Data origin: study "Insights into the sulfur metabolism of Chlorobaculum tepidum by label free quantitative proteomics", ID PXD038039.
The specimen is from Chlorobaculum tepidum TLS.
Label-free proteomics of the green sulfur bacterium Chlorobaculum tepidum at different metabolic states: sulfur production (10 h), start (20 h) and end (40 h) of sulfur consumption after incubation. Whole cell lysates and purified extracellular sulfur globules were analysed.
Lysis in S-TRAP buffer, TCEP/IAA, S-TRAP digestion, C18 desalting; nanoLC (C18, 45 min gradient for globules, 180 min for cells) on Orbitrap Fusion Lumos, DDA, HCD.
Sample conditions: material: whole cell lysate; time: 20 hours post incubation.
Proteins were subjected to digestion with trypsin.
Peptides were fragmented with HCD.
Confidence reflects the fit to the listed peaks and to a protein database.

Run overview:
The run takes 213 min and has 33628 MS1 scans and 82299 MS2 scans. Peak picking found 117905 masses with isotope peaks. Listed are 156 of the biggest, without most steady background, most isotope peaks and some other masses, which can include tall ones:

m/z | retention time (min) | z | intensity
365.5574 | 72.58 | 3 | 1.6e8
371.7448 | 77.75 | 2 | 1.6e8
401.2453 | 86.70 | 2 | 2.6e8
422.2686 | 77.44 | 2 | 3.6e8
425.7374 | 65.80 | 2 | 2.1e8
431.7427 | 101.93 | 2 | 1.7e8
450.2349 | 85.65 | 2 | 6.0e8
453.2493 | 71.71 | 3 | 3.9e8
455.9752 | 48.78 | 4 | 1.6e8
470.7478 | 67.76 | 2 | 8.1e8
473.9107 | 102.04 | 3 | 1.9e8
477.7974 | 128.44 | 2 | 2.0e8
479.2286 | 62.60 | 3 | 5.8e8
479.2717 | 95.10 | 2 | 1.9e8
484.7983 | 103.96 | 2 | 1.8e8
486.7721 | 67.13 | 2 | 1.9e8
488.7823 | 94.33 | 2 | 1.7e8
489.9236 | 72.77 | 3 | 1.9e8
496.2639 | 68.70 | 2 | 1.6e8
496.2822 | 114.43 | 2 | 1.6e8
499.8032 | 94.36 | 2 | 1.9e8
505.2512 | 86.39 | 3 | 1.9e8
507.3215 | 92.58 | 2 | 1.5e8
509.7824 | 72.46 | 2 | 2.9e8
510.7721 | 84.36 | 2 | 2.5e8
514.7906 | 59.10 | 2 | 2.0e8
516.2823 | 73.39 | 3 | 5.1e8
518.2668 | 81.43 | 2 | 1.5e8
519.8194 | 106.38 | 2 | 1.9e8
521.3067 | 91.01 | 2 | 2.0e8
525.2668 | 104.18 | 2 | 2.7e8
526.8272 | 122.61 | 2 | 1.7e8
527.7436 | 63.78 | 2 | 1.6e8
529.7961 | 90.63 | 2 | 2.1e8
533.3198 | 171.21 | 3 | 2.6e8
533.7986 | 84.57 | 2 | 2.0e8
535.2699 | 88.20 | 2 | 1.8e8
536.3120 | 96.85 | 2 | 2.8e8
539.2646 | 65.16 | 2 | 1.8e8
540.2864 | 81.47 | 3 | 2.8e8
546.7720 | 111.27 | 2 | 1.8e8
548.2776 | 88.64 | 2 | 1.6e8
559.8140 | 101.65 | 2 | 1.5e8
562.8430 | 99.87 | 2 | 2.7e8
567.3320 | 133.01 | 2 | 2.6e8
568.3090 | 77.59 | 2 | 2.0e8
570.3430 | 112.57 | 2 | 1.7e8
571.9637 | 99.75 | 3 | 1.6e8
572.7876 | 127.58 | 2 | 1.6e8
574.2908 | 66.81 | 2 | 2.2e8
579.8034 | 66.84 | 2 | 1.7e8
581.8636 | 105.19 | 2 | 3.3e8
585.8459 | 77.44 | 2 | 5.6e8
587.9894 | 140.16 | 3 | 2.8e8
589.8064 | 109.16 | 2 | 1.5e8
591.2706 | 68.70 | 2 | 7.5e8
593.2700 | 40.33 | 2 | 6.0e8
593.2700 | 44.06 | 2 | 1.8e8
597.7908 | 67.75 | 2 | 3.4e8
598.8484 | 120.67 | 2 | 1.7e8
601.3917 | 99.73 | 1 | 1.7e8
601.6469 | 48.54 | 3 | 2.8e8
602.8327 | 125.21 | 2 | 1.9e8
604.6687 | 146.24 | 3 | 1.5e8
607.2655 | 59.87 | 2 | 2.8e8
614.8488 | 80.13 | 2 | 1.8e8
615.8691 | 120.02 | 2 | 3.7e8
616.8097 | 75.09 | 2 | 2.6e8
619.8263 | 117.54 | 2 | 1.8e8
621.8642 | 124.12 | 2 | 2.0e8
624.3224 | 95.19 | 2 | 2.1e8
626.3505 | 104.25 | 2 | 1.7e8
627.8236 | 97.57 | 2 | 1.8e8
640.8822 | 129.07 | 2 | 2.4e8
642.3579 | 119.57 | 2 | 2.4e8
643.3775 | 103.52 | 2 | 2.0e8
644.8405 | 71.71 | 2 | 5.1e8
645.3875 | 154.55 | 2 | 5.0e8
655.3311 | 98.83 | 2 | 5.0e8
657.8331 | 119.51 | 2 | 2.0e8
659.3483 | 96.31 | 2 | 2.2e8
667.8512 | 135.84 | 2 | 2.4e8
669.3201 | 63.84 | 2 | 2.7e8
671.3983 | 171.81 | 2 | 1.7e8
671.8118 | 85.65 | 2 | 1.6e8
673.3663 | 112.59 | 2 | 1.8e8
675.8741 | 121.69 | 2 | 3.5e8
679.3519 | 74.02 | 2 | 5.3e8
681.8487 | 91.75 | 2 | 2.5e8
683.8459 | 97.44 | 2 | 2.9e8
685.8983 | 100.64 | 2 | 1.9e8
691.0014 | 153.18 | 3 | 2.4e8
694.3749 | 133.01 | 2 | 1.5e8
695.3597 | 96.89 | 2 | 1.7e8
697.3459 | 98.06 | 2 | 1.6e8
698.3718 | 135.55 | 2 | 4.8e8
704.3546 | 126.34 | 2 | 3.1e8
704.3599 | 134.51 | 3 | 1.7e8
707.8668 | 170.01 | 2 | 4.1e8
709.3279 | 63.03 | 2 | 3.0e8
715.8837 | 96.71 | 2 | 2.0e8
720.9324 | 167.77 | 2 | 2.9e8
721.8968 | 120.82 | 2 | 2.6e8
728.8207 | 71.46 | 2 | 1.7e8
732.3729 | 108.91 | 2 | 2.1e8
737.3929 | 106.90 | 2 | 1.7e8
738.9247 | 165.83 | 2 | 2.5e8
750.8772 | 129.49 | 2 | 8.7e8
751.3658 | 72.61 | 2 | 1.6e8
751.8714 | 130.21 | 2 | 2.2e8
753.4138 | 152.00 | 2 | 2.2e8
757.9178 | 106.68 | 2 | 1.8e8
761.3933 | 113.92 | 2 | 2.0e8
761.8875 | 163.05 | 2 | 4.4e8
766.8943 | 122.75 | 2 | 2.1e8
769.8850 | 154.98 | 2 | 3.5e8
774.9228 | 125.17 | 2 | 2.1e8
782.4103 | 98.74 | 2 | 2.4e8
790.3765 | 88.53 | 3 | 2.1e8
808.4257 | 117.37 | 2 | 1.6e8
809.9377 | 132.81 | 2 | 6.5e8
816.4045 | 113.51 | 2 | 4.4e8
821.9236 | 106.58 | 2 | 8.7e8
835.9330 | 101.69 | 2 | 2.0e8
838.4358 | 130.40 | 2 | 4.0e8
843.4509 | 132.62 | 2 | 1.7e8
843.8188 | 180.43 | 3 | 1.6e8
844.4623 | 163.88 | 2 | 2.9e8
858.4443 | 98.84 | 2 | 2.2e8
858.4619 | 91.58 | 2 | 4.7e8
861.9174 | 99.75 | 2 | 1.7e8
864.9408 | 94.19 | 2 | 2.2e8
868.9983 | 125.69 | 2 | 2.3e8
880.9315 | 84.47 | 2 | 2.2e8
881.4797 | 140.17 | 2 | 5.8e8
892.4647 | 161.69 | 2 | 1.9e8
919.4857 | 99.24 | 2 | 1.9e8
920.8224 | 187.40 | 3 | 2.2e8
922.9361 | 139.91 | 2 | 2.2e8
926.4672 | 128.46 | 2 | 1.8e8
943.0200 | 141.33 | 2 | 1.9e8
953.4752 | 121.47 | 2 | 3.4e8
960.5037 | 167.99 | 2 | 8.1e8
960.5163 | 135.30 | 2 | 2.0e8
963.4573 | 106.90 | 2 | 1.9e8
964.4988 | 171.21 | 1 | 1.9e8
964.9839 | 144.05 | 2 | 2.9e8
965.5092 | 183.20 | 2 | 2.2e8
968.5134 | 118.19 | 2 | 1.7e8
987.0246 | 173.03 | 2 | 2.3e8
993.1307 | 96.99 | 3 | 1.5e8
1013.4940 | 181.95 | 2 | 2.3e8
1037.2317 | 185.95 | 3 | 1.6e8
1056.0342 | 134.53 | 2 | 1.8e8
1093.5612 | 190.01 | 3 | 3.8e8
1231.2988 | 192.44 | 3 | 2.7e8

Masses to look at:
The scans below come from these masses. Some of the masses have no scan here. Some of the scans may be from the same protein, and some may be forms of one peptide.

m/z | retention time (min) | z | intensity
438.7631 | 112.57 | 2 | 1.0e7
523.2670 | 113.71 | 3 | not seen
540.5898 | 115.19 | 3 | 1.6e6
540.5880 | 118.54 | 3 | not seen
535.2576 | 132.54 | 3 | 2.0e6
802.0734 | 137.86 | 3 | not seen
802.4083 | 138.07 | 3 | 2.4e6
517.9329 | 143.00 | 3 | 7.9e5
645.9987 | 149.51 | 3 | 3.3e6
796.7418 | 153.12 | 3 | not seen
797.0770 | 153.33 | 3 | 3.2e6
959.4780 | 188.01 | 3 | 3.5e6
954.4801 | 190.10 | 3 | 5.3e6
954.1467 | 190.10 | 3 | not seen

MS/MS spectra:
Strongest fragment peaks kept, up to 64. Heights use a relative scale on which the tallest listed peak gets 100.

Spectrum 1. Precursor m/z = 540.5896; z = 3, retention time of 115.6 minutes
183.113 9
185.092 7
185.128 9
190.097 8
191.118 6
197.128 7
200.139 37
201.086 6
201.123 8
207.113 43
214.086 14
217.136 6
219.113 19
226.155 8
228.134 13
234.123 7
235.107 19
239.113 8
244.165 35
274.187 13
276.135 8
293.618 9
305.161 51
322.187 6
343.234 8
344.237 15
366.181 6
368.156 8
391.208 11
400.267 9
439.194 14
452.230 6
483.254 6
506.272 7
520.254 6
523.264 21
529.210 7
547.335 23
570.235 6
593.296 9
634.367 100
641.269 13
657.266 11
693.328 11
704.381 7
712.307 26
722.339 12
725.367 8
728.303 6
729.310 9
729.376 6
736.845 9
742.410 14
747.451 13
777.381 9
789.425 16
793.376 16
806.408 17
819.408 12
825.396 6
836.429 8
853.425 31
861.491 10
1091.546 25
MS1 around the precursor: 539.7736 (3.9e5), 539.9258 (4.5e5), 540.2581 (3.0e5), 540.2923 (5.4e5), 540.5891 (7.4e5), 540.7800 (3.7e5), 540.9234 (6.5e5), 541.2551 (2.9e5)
Marked peaks:
  244.165 y2
  400.267 y3
  547.335 y4
  634.367 y5
  747.451 y6
  861.491 y7
  1091.546 y9
  693.328 y11++
  736.845 y12++
  235.107 b2
  529.210 b4
  226.155 y2-H2O
  207.113 a2
  391.208 int. SFR
Rank 1: FSFM[Oxidation]DDNISFRPK
Chance of being right: 99%
Alternatives: -

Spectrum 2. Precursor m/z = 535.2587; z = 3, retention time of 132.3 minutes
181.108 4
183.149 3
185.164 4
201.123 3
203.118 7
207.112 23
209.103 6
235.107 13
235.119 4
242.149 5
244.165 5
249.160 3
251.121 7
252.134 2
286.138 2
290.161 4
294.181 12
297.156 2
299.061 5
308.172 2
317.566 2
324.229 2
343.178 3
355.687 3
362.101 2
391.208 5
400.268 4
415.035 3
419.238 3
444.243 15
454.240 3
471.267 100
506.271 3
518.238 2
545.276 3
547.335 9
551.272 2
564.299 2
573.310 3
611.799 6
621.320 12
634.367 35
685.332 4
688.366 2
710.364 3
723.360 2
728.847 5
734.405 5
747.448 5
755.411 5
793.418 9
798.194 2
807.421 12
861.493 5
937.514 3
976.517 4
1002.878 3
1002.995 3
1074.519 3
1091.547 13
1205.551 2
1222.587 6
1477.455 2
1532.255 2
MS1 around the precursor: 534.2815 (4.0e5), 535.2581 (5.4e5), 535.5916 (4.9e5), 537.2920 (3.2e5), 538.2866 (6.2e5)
Against scan 1, this peptide measures about 15.99 Da lighter. The peaks in common include scan 1's b2, y2, y3, y4, y5, y6, y7 and y9. Moved by the same mass, divided by the ion's charge: that scan's y11++ to 685.332, y12++ to 728.847.
Marked peaks:
  244.165 y2
  400.268 y3
  547.335 y4
  634.367 y5
  747.448 y6
  861.493 y7
  976.517 y8
  1091.547 y9
  1222.587 y10
  611.799 y10++
  685.332 y11++
  728.847 y12++
  235.107 b2
  1074.519 y9-NH3
  1205.551 y10-NH3
  207.112 a2
  362.101 int. MDD
  391.208 int. SFR
Rank 1: FSFMDDNISFRPK
Chance of being right: 99%
Alternatives: -

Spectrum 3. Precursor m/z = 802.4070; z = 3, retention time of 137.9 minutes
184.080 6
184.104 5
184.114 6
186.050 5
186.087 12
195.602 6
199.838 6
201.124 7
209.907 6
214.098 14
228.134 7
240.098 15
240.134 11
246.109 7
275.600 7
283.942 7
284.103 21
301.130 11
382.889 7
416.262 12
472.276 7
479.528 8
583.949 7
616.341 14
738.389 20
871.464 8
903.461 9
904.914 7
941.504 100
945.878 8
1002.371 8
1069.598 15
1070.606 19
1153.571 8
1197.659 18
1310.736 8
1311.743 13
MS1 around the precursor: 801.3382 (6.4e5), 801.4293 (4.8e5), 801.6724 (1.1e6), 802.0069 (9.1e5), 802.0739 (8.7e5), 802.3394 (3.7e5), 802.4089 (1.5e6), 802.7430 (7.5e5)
Marked peaks:
  416.262 y4
  616.341 y6
  941.504 y9
  1069.598 y10
  1197.659 y11
  1310.736 y12
  903.461 y16++
  301.130 b2
  871.464 y16-CH4SO++
  284.103 b2-NH3
  186.087 int. NA
  201.124 int. IS
  228.134 int. NI
  1070.606 y10 M+1
  1311.743 y12 M+1
Rank 1: WNANISM[Oxidation]NFLQKPEVAELAGR at M+1
Chance of being right: 85%
Alternatives: something else, probability 15%

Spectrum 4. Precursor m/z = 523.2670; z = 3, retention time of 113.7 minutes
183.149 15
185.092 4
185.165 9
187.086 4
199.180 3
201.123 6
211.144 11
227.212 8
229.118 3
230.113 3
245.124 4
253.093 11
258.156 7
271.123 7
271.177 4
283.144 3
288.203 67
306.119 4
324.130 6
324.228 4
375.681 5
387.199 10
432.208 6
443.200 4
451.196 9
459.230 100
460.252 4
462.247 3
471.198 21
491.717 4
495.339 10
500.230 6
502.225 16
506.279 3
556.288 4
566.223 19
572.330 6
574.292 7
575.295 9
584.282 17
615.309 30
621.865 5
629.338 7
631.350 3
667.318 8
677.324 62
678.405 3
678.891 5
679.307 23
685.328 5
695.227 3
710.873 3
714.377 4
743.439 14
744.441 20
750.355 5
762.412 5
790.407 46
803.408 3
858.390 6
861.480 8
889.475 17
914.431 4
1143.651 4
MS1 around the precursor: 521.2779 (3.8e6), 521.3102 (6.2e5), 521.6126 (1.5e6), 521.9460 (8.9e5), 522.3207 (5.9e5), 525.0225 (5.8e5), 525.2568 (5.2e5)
Marked peaks:
  451.196 y3
  566.223 y4
  679.307 y5
  677.324 b5
  790.407 b6
  889.475 b7
  258.156 y2-CH4SO
  502.225 y4-CH4SO
  714.377 y6-CH4SO
  387.199 b6-NH3++
  615.309 b10-NH3++
  762.412 a6
  861.480 a7
Rank 1: YREIDLVLDEM[Oxidation]R
Chance of being right: 90%
Alternatives: -

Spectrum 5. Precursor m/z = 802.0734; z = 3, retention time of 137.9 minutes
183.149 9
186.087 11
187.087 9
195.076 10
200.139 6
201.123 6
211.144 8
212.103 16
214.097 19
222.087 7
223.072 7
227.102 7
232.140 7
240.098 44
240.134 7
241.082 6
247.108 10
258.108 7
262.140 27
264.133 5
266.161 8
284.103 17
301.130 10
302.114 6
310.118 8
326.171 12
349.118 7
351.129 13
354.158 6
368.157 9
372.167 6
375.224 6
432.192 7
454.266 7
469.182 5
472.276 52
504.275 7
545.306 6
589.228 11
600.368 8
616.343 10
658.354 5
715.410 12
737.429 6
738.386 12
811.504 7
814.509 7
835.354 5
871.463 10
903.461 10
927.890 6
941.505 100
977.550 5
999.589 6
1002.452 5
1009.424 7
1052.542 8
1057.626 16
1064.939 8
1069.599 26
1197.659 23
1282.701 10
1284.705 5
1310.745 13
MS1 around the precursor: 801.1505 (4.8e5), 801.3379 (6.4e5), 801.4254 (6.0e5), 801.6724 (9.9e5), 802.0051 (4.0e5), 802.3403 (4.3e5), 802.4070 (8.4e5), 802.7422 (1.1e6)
Marked peaks:
  232.140 y2
  545.306 y5
  616.343 y6
  715.410 y7
  941.505 y9
  1069.599 y10
  1197.659 y11
  1310.745 y12
  903.461 y16++
  1052.542 y19++
  301.130 b2
  372.167 b3
  871.463 y16-CH4SO++
  284.103 b2-NH3
  354.158 b3-H2O
  469.182 b4-NH3
  326.171 int. PEV
  349.118 int. SM[Oxidation]N
  454.266 int. KPEV
Rank 1: WNANISM[Oxidation]NFLQKPEVAELAGR
Chance of being right: 99%
Alternatives: -

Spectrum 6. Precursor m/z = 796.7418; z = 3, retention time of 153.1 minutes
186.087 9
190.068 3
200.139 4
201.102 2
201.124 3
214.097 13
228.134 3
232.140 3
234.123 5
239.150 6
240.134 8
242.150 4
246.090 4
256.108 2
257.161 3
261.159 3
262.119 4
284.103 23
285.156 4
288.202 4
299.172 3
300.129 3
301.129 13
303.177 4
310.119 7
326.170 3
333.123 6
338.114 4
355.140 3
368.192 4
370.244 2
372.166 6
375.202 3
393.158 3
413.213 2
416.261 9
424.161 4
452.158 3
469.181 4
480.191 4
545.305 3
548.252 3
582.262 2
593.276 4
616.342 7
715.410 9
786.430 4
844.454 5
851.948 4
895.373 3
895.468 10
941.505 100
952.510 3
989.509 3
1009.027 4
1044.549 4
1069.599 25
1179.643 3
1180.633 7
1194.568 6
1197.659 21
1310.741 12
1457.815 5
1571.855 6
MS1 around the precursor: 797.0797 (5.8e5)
Relative to scan 5, this peptide measures about 15.99 Da lighter. The peaks in common include scan 5's y2, y5, y6, y7, y9, y10, y11 and y12. Moved by the same mass, divided by the ion's charge: scan 5's y16++ to 895.468, y19++ to 1044.549.
Marked peaks:
  232.140 y2
  303.177 y3
  416.261 y4
  545.305 y5
  616.342 y6
  715.410 y7
  844.454 y8
  941.505 y9
  1069.599 y10
  1197.659 y11
  1310.741 y12
  1457.815 y13
  1571.855 y14
  786.430 y14++
  851.948 y15++
  895.468 y16++
  1009.027 y18++
  1044.549 y19++
  301.129 b2
  372.166 b3
  1179.643 y11-H2O
  1180.633 y11-NH3
  284.103 b2-NH3
  355.140 b3-NH3
  469.181 b4-NH3
  582.262 b5-NH3
  186.087 int. NA
  200.139 int. NI-CO
  201.124 int. IS
  228.134 int. NI
  234.123 int. NF-CO
  242.150 int. LQ
  246.090 int. MN
  257.161 int. QK
  261.159 int. FL
  262.119 int. NF
  299.172 int. ANI
  300.129 int. NAN
  326.170 int. PEV
  333.123 int. SMN
  370.244 int. LQK
  375.202 int. NFL
  393.158 int. MNF
  413.213 int. NANI
  480.191 int. SMNF
Rank 1: WNANISMNFLQKPEVAELAGR
Chance of being right: 99%
Alternatives: -

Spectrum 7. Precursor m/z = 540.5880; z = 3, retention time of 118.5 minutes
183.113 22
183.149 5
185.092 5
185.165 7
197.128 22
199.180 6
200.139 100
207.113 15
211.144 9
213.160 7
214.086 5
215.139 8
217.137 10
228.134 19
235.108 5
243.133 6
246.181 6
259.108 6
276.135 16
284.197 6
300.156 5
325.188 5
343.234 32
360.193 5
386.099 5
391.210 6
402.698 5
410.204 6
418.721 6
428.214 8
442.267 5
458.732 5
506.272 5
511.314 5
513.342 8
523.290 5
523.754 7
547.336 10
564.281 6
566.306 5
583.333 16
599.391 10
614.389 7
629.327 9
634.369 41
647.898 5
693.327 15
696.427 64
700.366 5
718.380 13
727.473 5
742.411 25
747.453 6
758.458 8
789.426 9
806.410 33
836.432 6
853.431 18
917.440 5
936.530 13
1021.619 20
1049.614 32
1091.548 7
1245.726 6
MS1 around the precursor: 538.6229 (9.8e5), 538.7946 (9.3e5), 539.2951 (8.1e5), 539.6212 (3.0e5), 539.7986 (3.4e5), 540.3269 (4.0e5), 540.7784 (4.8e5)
Same precursor as scan 1, but 3 min later. Shared peaks include scan 1's b2, y4, y5, y6, y9 and y11++.
Marked peaks:
  547.336 y4
  634.369 y5
  747.453 y6
  1091.548 y9
  693.327 y11++
  235.108 b2
  207.113 a2
Rank 1: FSFM[Oxidation]DDNISFRPK
Chance of being right: 90%
Alternatives: -
Likely interfering peptide: NLPNRPTVLTGLPVK (3+, m/z 540.33): b2 228.134, y2 246.181, b3 325.188, y3 343.234, y5 513.342, y6 614.389, y7 727.473

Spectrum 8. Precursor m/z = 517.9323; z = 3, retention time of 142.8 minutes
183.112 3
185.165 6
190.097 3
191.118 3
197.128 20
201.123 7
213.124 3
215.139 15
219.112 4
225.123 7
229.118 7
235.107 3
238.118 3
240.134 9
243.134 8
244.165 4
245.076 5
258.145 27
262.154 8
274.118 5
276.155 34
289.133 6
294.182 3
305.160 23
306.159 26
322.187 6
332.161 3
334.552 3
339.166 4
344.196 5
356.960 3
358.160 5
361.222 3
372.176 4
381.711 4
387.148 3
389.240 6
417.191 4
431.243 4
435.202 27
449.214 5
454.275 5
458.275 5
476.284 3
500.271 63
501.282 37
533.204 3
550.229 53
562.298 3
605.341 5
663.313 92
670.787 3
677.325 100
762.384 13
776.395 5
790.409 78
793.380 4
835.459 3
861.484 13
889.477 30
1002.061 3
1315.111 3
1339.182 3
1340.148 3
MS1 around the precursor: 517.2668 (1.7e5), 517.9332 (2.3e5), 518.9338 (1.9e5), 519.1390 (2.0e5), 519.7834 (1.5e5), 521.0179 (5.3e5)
Against scan 4, this peptide measures about 16.00 Da lighter. Shared peaks include scan 4's b5, b6 and b7. Moved by the same mass: scan 4's y3 to 435.202, y4 to 550.229, y5 to 663.313.
Marked peaks:
  306.159 y2
  435.202 y3
  550.229 y4
  663.313 y5
  332.161 y5++
  762.384 y6
  449.214 b3
  562.298 b4
  677.325 b5
  339.166 b5++
  790.409 b6
  889.477 b7
  289.133 y2-NH3
  417.191 y3-H2O
  533.204 y4-NH3
  861.484 a7
  776.395 parent++
  201.123 int. ID-CO
  215.139 int. EI-CO
  225.123 int. EI-H2O
  229.118 int. ID
  243.134 int. EI
  245.076 int. DE
  358.160 int. EID
Rank 1: YREIDLVLDEMR
Chance of being right: 99%
Alternatives: -

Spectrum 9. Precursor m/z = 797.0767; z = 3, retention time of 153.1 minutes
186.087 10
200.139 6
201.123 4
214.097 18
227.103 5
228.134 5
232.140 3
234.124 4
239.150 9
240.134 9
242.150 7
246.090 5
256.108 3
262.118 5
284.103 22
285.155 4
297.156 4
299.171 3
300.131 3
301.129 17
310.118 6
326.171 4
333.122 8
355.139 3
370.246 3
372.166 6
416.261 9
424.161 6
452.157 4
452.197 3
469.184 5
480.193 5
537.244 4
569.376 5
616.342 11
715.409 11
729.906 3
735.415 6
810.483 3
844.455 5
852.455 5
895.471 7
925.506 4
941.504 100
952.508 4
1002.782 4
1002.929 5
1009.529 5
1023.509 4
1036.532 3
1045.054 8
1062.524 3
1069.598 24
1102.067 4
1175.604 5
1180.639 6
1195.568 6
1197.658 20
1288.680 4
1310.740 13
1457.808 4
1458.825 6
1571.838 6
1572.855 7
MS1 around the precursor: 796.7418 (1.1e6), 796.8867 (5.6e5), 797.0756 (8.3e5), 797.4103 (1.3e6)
Marked peaks:
  232.140 y2
  416.261 y4
  616.342 y6
  715.409 y7
  844.455 y8
  941.504 y9
  1069.598 y10
  1197.658 y11
  1310.740 y12
  1457.808 y13
  895.471 y16++
  301.129 b2
  372.166 b3
  1180.639 y11-NH3
  284.103 b2-NH3
  355.139 b3-NH3
  469.184 b4-NH3
  186.087 int. NA
  200.139 int. NI-CO
  201.123 int. IS
  227.103 int. PE
  228.134 int. NI
  234.124 int. NF-CO
  242.150 int. LQ
  246.090 int. MN
  262.118 int. NF
  299.171 int. ANI
  300.131 int. NAN
  326.171 int. PEV
  333.122 int. SMN
  370.246 int. LQK
  480.193 int. SMNF
Rank 1: WNANISMNFLQKPEVAELAGR at M+1
Chance of being right: 70%
Alternatives: WNANISMN[Deamidated]FLQKPEVAELAGR, probability 25%; WNAN[Deamidated]ISMNFLQKPEVAELAGR, probability 5%
Deamidation and a 13C precursor both add about 1 Da.

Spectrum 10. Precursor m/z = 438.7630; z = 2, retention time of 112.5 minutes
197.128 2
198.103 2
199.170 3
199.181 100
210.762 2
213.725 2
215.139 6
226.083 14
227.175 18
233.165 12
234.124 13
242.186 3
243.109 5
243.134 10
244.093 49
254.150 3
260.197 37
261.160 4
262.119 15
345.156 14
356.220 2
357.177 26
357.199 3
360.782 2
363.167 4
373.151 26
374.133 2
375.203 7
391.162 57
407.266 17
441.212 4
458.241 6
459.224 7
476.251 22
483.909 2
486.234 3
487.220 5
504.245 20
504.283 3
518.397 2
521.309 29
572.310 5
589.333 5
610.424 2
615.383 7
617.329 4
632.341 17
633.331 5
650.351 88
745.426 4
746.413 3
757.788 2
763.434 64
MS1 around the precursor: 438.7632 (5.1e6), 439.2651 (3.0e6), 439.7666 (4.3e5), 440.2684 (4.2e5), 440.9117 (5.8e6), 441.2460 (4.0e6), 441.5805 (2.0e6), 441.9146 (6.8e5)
Marked peaks:
  260.197 y2
  407.266 y3
  521.309 y4
  261.160 y4++
  650.351 y5
  763.434 y6
  227.175 b2
  356.220 b3
  617.329 b5
  242.186 y2-H2O
  504.283 y4-NH3
  632.341 y5-H2O
  633.331 y5-NH3
  745.426 y6-H2O
  746.413 y6-NH3
  199.181 a2
  589.333 a5
  215.139 int. LE-CO
  226.083 int. EN-H2O
  234.124 int. NF-CO
  243.134 int. LE
  244.093 int. EN
  262.119 int. NF
  357.177 int. LEN
  373.151 int. ENF-H2O
  375.203 int. NFI
  391.162 int. ENF
  504.245 int. LENF
Rank 1: LLENFIK
Chance of being right: 99%
Alternatives: -

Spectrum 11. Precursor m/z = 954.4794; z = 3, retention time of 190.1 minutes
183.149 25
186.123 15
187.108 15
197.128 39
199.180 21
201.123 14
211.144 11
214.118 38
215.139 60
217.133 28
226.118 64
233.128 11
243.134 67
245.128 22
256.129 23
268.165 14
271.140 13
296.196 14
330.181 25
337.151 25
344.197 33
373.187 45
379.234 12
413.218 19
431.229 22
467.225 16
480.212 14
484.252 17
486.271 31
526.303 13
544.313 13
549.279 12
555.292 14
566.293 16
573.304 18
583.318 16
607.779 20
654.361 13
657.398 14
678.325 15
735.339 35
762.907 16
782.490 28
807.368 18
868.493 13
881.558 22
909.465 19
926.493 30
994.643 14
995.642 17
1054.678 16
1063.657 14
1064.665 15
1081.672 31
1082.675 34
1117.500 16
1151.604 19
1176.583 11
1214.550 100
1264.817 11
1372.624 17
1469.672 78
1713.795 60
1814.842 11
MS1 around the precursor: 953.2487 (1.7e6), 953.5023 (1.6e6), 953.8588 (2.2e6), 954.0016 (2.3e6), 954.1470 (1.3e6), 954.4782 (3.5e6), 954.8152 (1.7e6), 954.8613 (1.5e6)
Marked peaks:
  549.279 y4
  678.325 y5
  807.368 y6
  1117.500 y8
  1214.550 y9
  607.779 y9++
  1372.624 y11
  1469.672 y12
  735.339 y12++
  1713.795 y14
  1814.842 y15
  243.134 b2
  215.139 a2
  256.129 int. PGT
  344.197 int. FPV
  431.229 int. PVFS
  544.313 int. PVFSL
  657.398 int. PVFSLL
Rank 1: IEFPVFSLLTPFPGTPYFEEMKDR at M+1
Chance of being right: 90%
Alternatives: -

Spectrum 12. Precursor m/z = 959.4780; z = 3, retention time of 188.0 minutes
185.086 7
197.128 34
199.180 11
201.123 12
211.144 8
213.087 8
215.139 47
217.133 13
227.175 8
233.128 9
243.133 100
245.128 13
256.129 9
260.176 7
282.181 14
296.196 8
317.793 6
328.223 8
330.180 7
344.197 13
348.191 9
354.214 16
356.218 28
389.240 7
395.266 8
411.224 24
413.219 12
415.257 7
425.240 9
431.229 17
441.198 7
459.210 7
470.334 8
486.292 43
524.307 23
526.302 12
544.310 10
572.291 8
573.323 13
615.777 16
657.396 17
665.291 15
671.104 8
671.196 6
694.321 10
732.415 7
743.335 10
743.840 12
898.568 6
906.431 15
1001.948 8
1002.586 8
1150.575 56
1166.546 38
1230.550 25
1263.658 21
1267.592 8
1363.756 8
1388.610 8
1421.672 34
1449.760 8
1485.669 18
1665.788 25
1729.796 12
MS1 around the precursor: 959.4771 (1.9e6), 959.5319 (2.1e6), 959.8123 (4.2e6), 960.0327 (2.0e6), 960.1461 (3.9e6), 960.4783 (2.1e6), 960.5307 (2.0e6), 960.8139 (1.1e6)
Marked peaks:
  694.321 y5
  1230.550 y9
  615.777 y9++
  1388.610 y11
  1485.669 y12
  743.335 y12++
  1729.796 y14
  243.133 b2
  906.431 y7-CH4SO
  1166.546 y9-CH4SO
  1267.592 y10-CH4SO
  1421.672 y12-CH4SO
  1665.788 y14-CH4SO
  215.139 a2
  256.129 int. PGT
  328.223 int. LLT
  330.180 int. FSL-H2O
  344.197 int. FPV
  348.191 int. FSL
  415.257 int. SLLT
  431.229 int. PVFS
  544.310 int. PVFSL
  657.396 int. PVFSLL
  743.840 y12++ M+1
Rank 1: IEFPVFSLLTPFPGTPYFEEM[Oxidation]KDR
Chance of being right: 90%
Alternatives: -
Likely interfering peptide: IEIISVIPDFFASPLEK (2+, m/z 959.53): b3 356.218, y3 389.240, y4 486.292, y5 573.323, y10 1150.575, y11 1263.658, y13 1449.760

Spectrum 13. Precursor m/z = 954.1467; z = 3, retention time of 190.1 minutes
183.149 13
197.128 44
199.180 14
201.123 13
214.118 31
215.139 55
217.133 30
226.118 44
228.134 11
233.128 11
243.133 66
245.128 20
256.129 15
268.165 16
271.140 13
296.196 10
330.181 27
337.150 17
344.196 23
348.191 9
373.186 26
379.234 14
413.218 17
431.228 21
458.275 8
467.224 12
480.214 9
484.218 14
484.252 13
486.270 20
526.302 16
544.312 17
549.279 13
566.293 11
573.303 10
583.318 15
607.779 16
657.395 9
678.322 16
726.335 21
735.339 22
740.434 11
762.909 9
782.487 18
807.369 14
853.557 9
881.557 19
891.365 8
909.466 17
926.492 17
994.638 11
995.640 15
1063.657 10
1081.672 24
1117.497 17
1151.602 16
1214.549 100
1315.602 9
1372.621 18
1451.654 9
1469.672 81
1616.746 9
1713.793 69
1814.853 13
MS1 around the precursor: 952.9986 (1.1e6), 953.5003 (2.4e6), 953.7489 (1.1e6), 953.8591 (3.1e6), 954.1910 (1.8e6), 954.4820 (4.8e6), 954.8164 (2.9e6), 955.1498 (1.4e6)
Compared with scan 12, the neutral mass is about 15.99 Da lighter. The peaks in common include scan 12's b2. Moved by the same mass, divided by the ion's charge: that scan's y5 to 678.322, y9 to 1214.549, y9++ to 607.779, y11 to 1372.621, y12 to 1469.672.
Marked peaks:
  549.279 y4
  678.322 y5
  807.369 y6
  1117.497 y8
  1214.549 y9
  607.779 y9++
  1315.602 y10
  1372.621 y11
  1469.672 y12
  735.339 y12++
  1616.746 y13
  1713.793 y14
  1814.853 y15
  243.133 b2
  1451.654 y12-H2O
  726.335 y12-H2O++
  215.139 a2
  197.128 int. PV
  201.123 int. SL
  217.133 int. FP-CO
  245.128 int. FP
  256.129 int. PGT
  330.181 int. FSL-H2O
  344.196 int. FPV
  348.191 int. FSL
  431.228 int. PVFS
  544.312 int. PVFSL
  657.395 int. PVFSLL
Rank 1: IEFPVFSLLTPFPGTPYFEEMKDR
Chance of being right: 99%
Alternatives: -

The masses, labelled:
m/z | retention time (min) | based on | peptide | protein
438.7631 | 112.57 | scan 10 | LLENFIK | bchR
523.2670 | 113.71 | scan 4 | YREIDLVLDEM[Oxidation]R | bchR
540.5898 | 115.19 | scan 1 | FSFM[Oxidation]DDNISFRPK | bchR
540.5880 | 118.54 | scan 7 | FSFM[Oxidation]DDNISFRPK | bchR
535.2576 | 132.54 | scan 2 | FSFMDDNISFRPK | bchR
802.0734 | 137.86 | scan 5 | WNANISM[Oxidation]NFLQKPEVAELAGR | bchR
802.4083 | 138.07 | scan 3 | WNANISM[Oxidation]NFLQKPEVAELAGR at M+1 | bchR
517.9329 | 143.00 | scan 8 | YREIDLVLDEMR | bchR
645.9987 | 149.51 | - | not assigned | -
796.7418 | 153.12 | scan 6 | WNANISMNFLQKPEVAELAGR | bchR
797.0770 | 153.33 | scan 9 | WNANISMNFLQKPEVAELAGR at M+1 (uncertain) | bchR
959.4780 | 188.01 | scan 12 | IEFPVFSLLTPFPGTPYFEEM[Oxidation]KDR | bchR
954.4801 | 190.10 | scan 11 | IEFPVFSLLTPFPGTPYFEEMKDR at M+1 | bchR
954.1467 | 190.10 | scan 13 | IEFPVFSLLTPFPGTPYFEEMKDR | bchR

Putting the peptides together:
- Scans 1, 2, 3, 4, 5, 6, 7, 8, 9, 10, 11, 12 and 13: 5 peptides of Bacteriochlorophyllide d C-12(1)-methyltransferase (bchR, Q8KCU0). These scans cover residues 213-224, 237-249, 265-285, 358-381 and 407-413 of its 456 residues.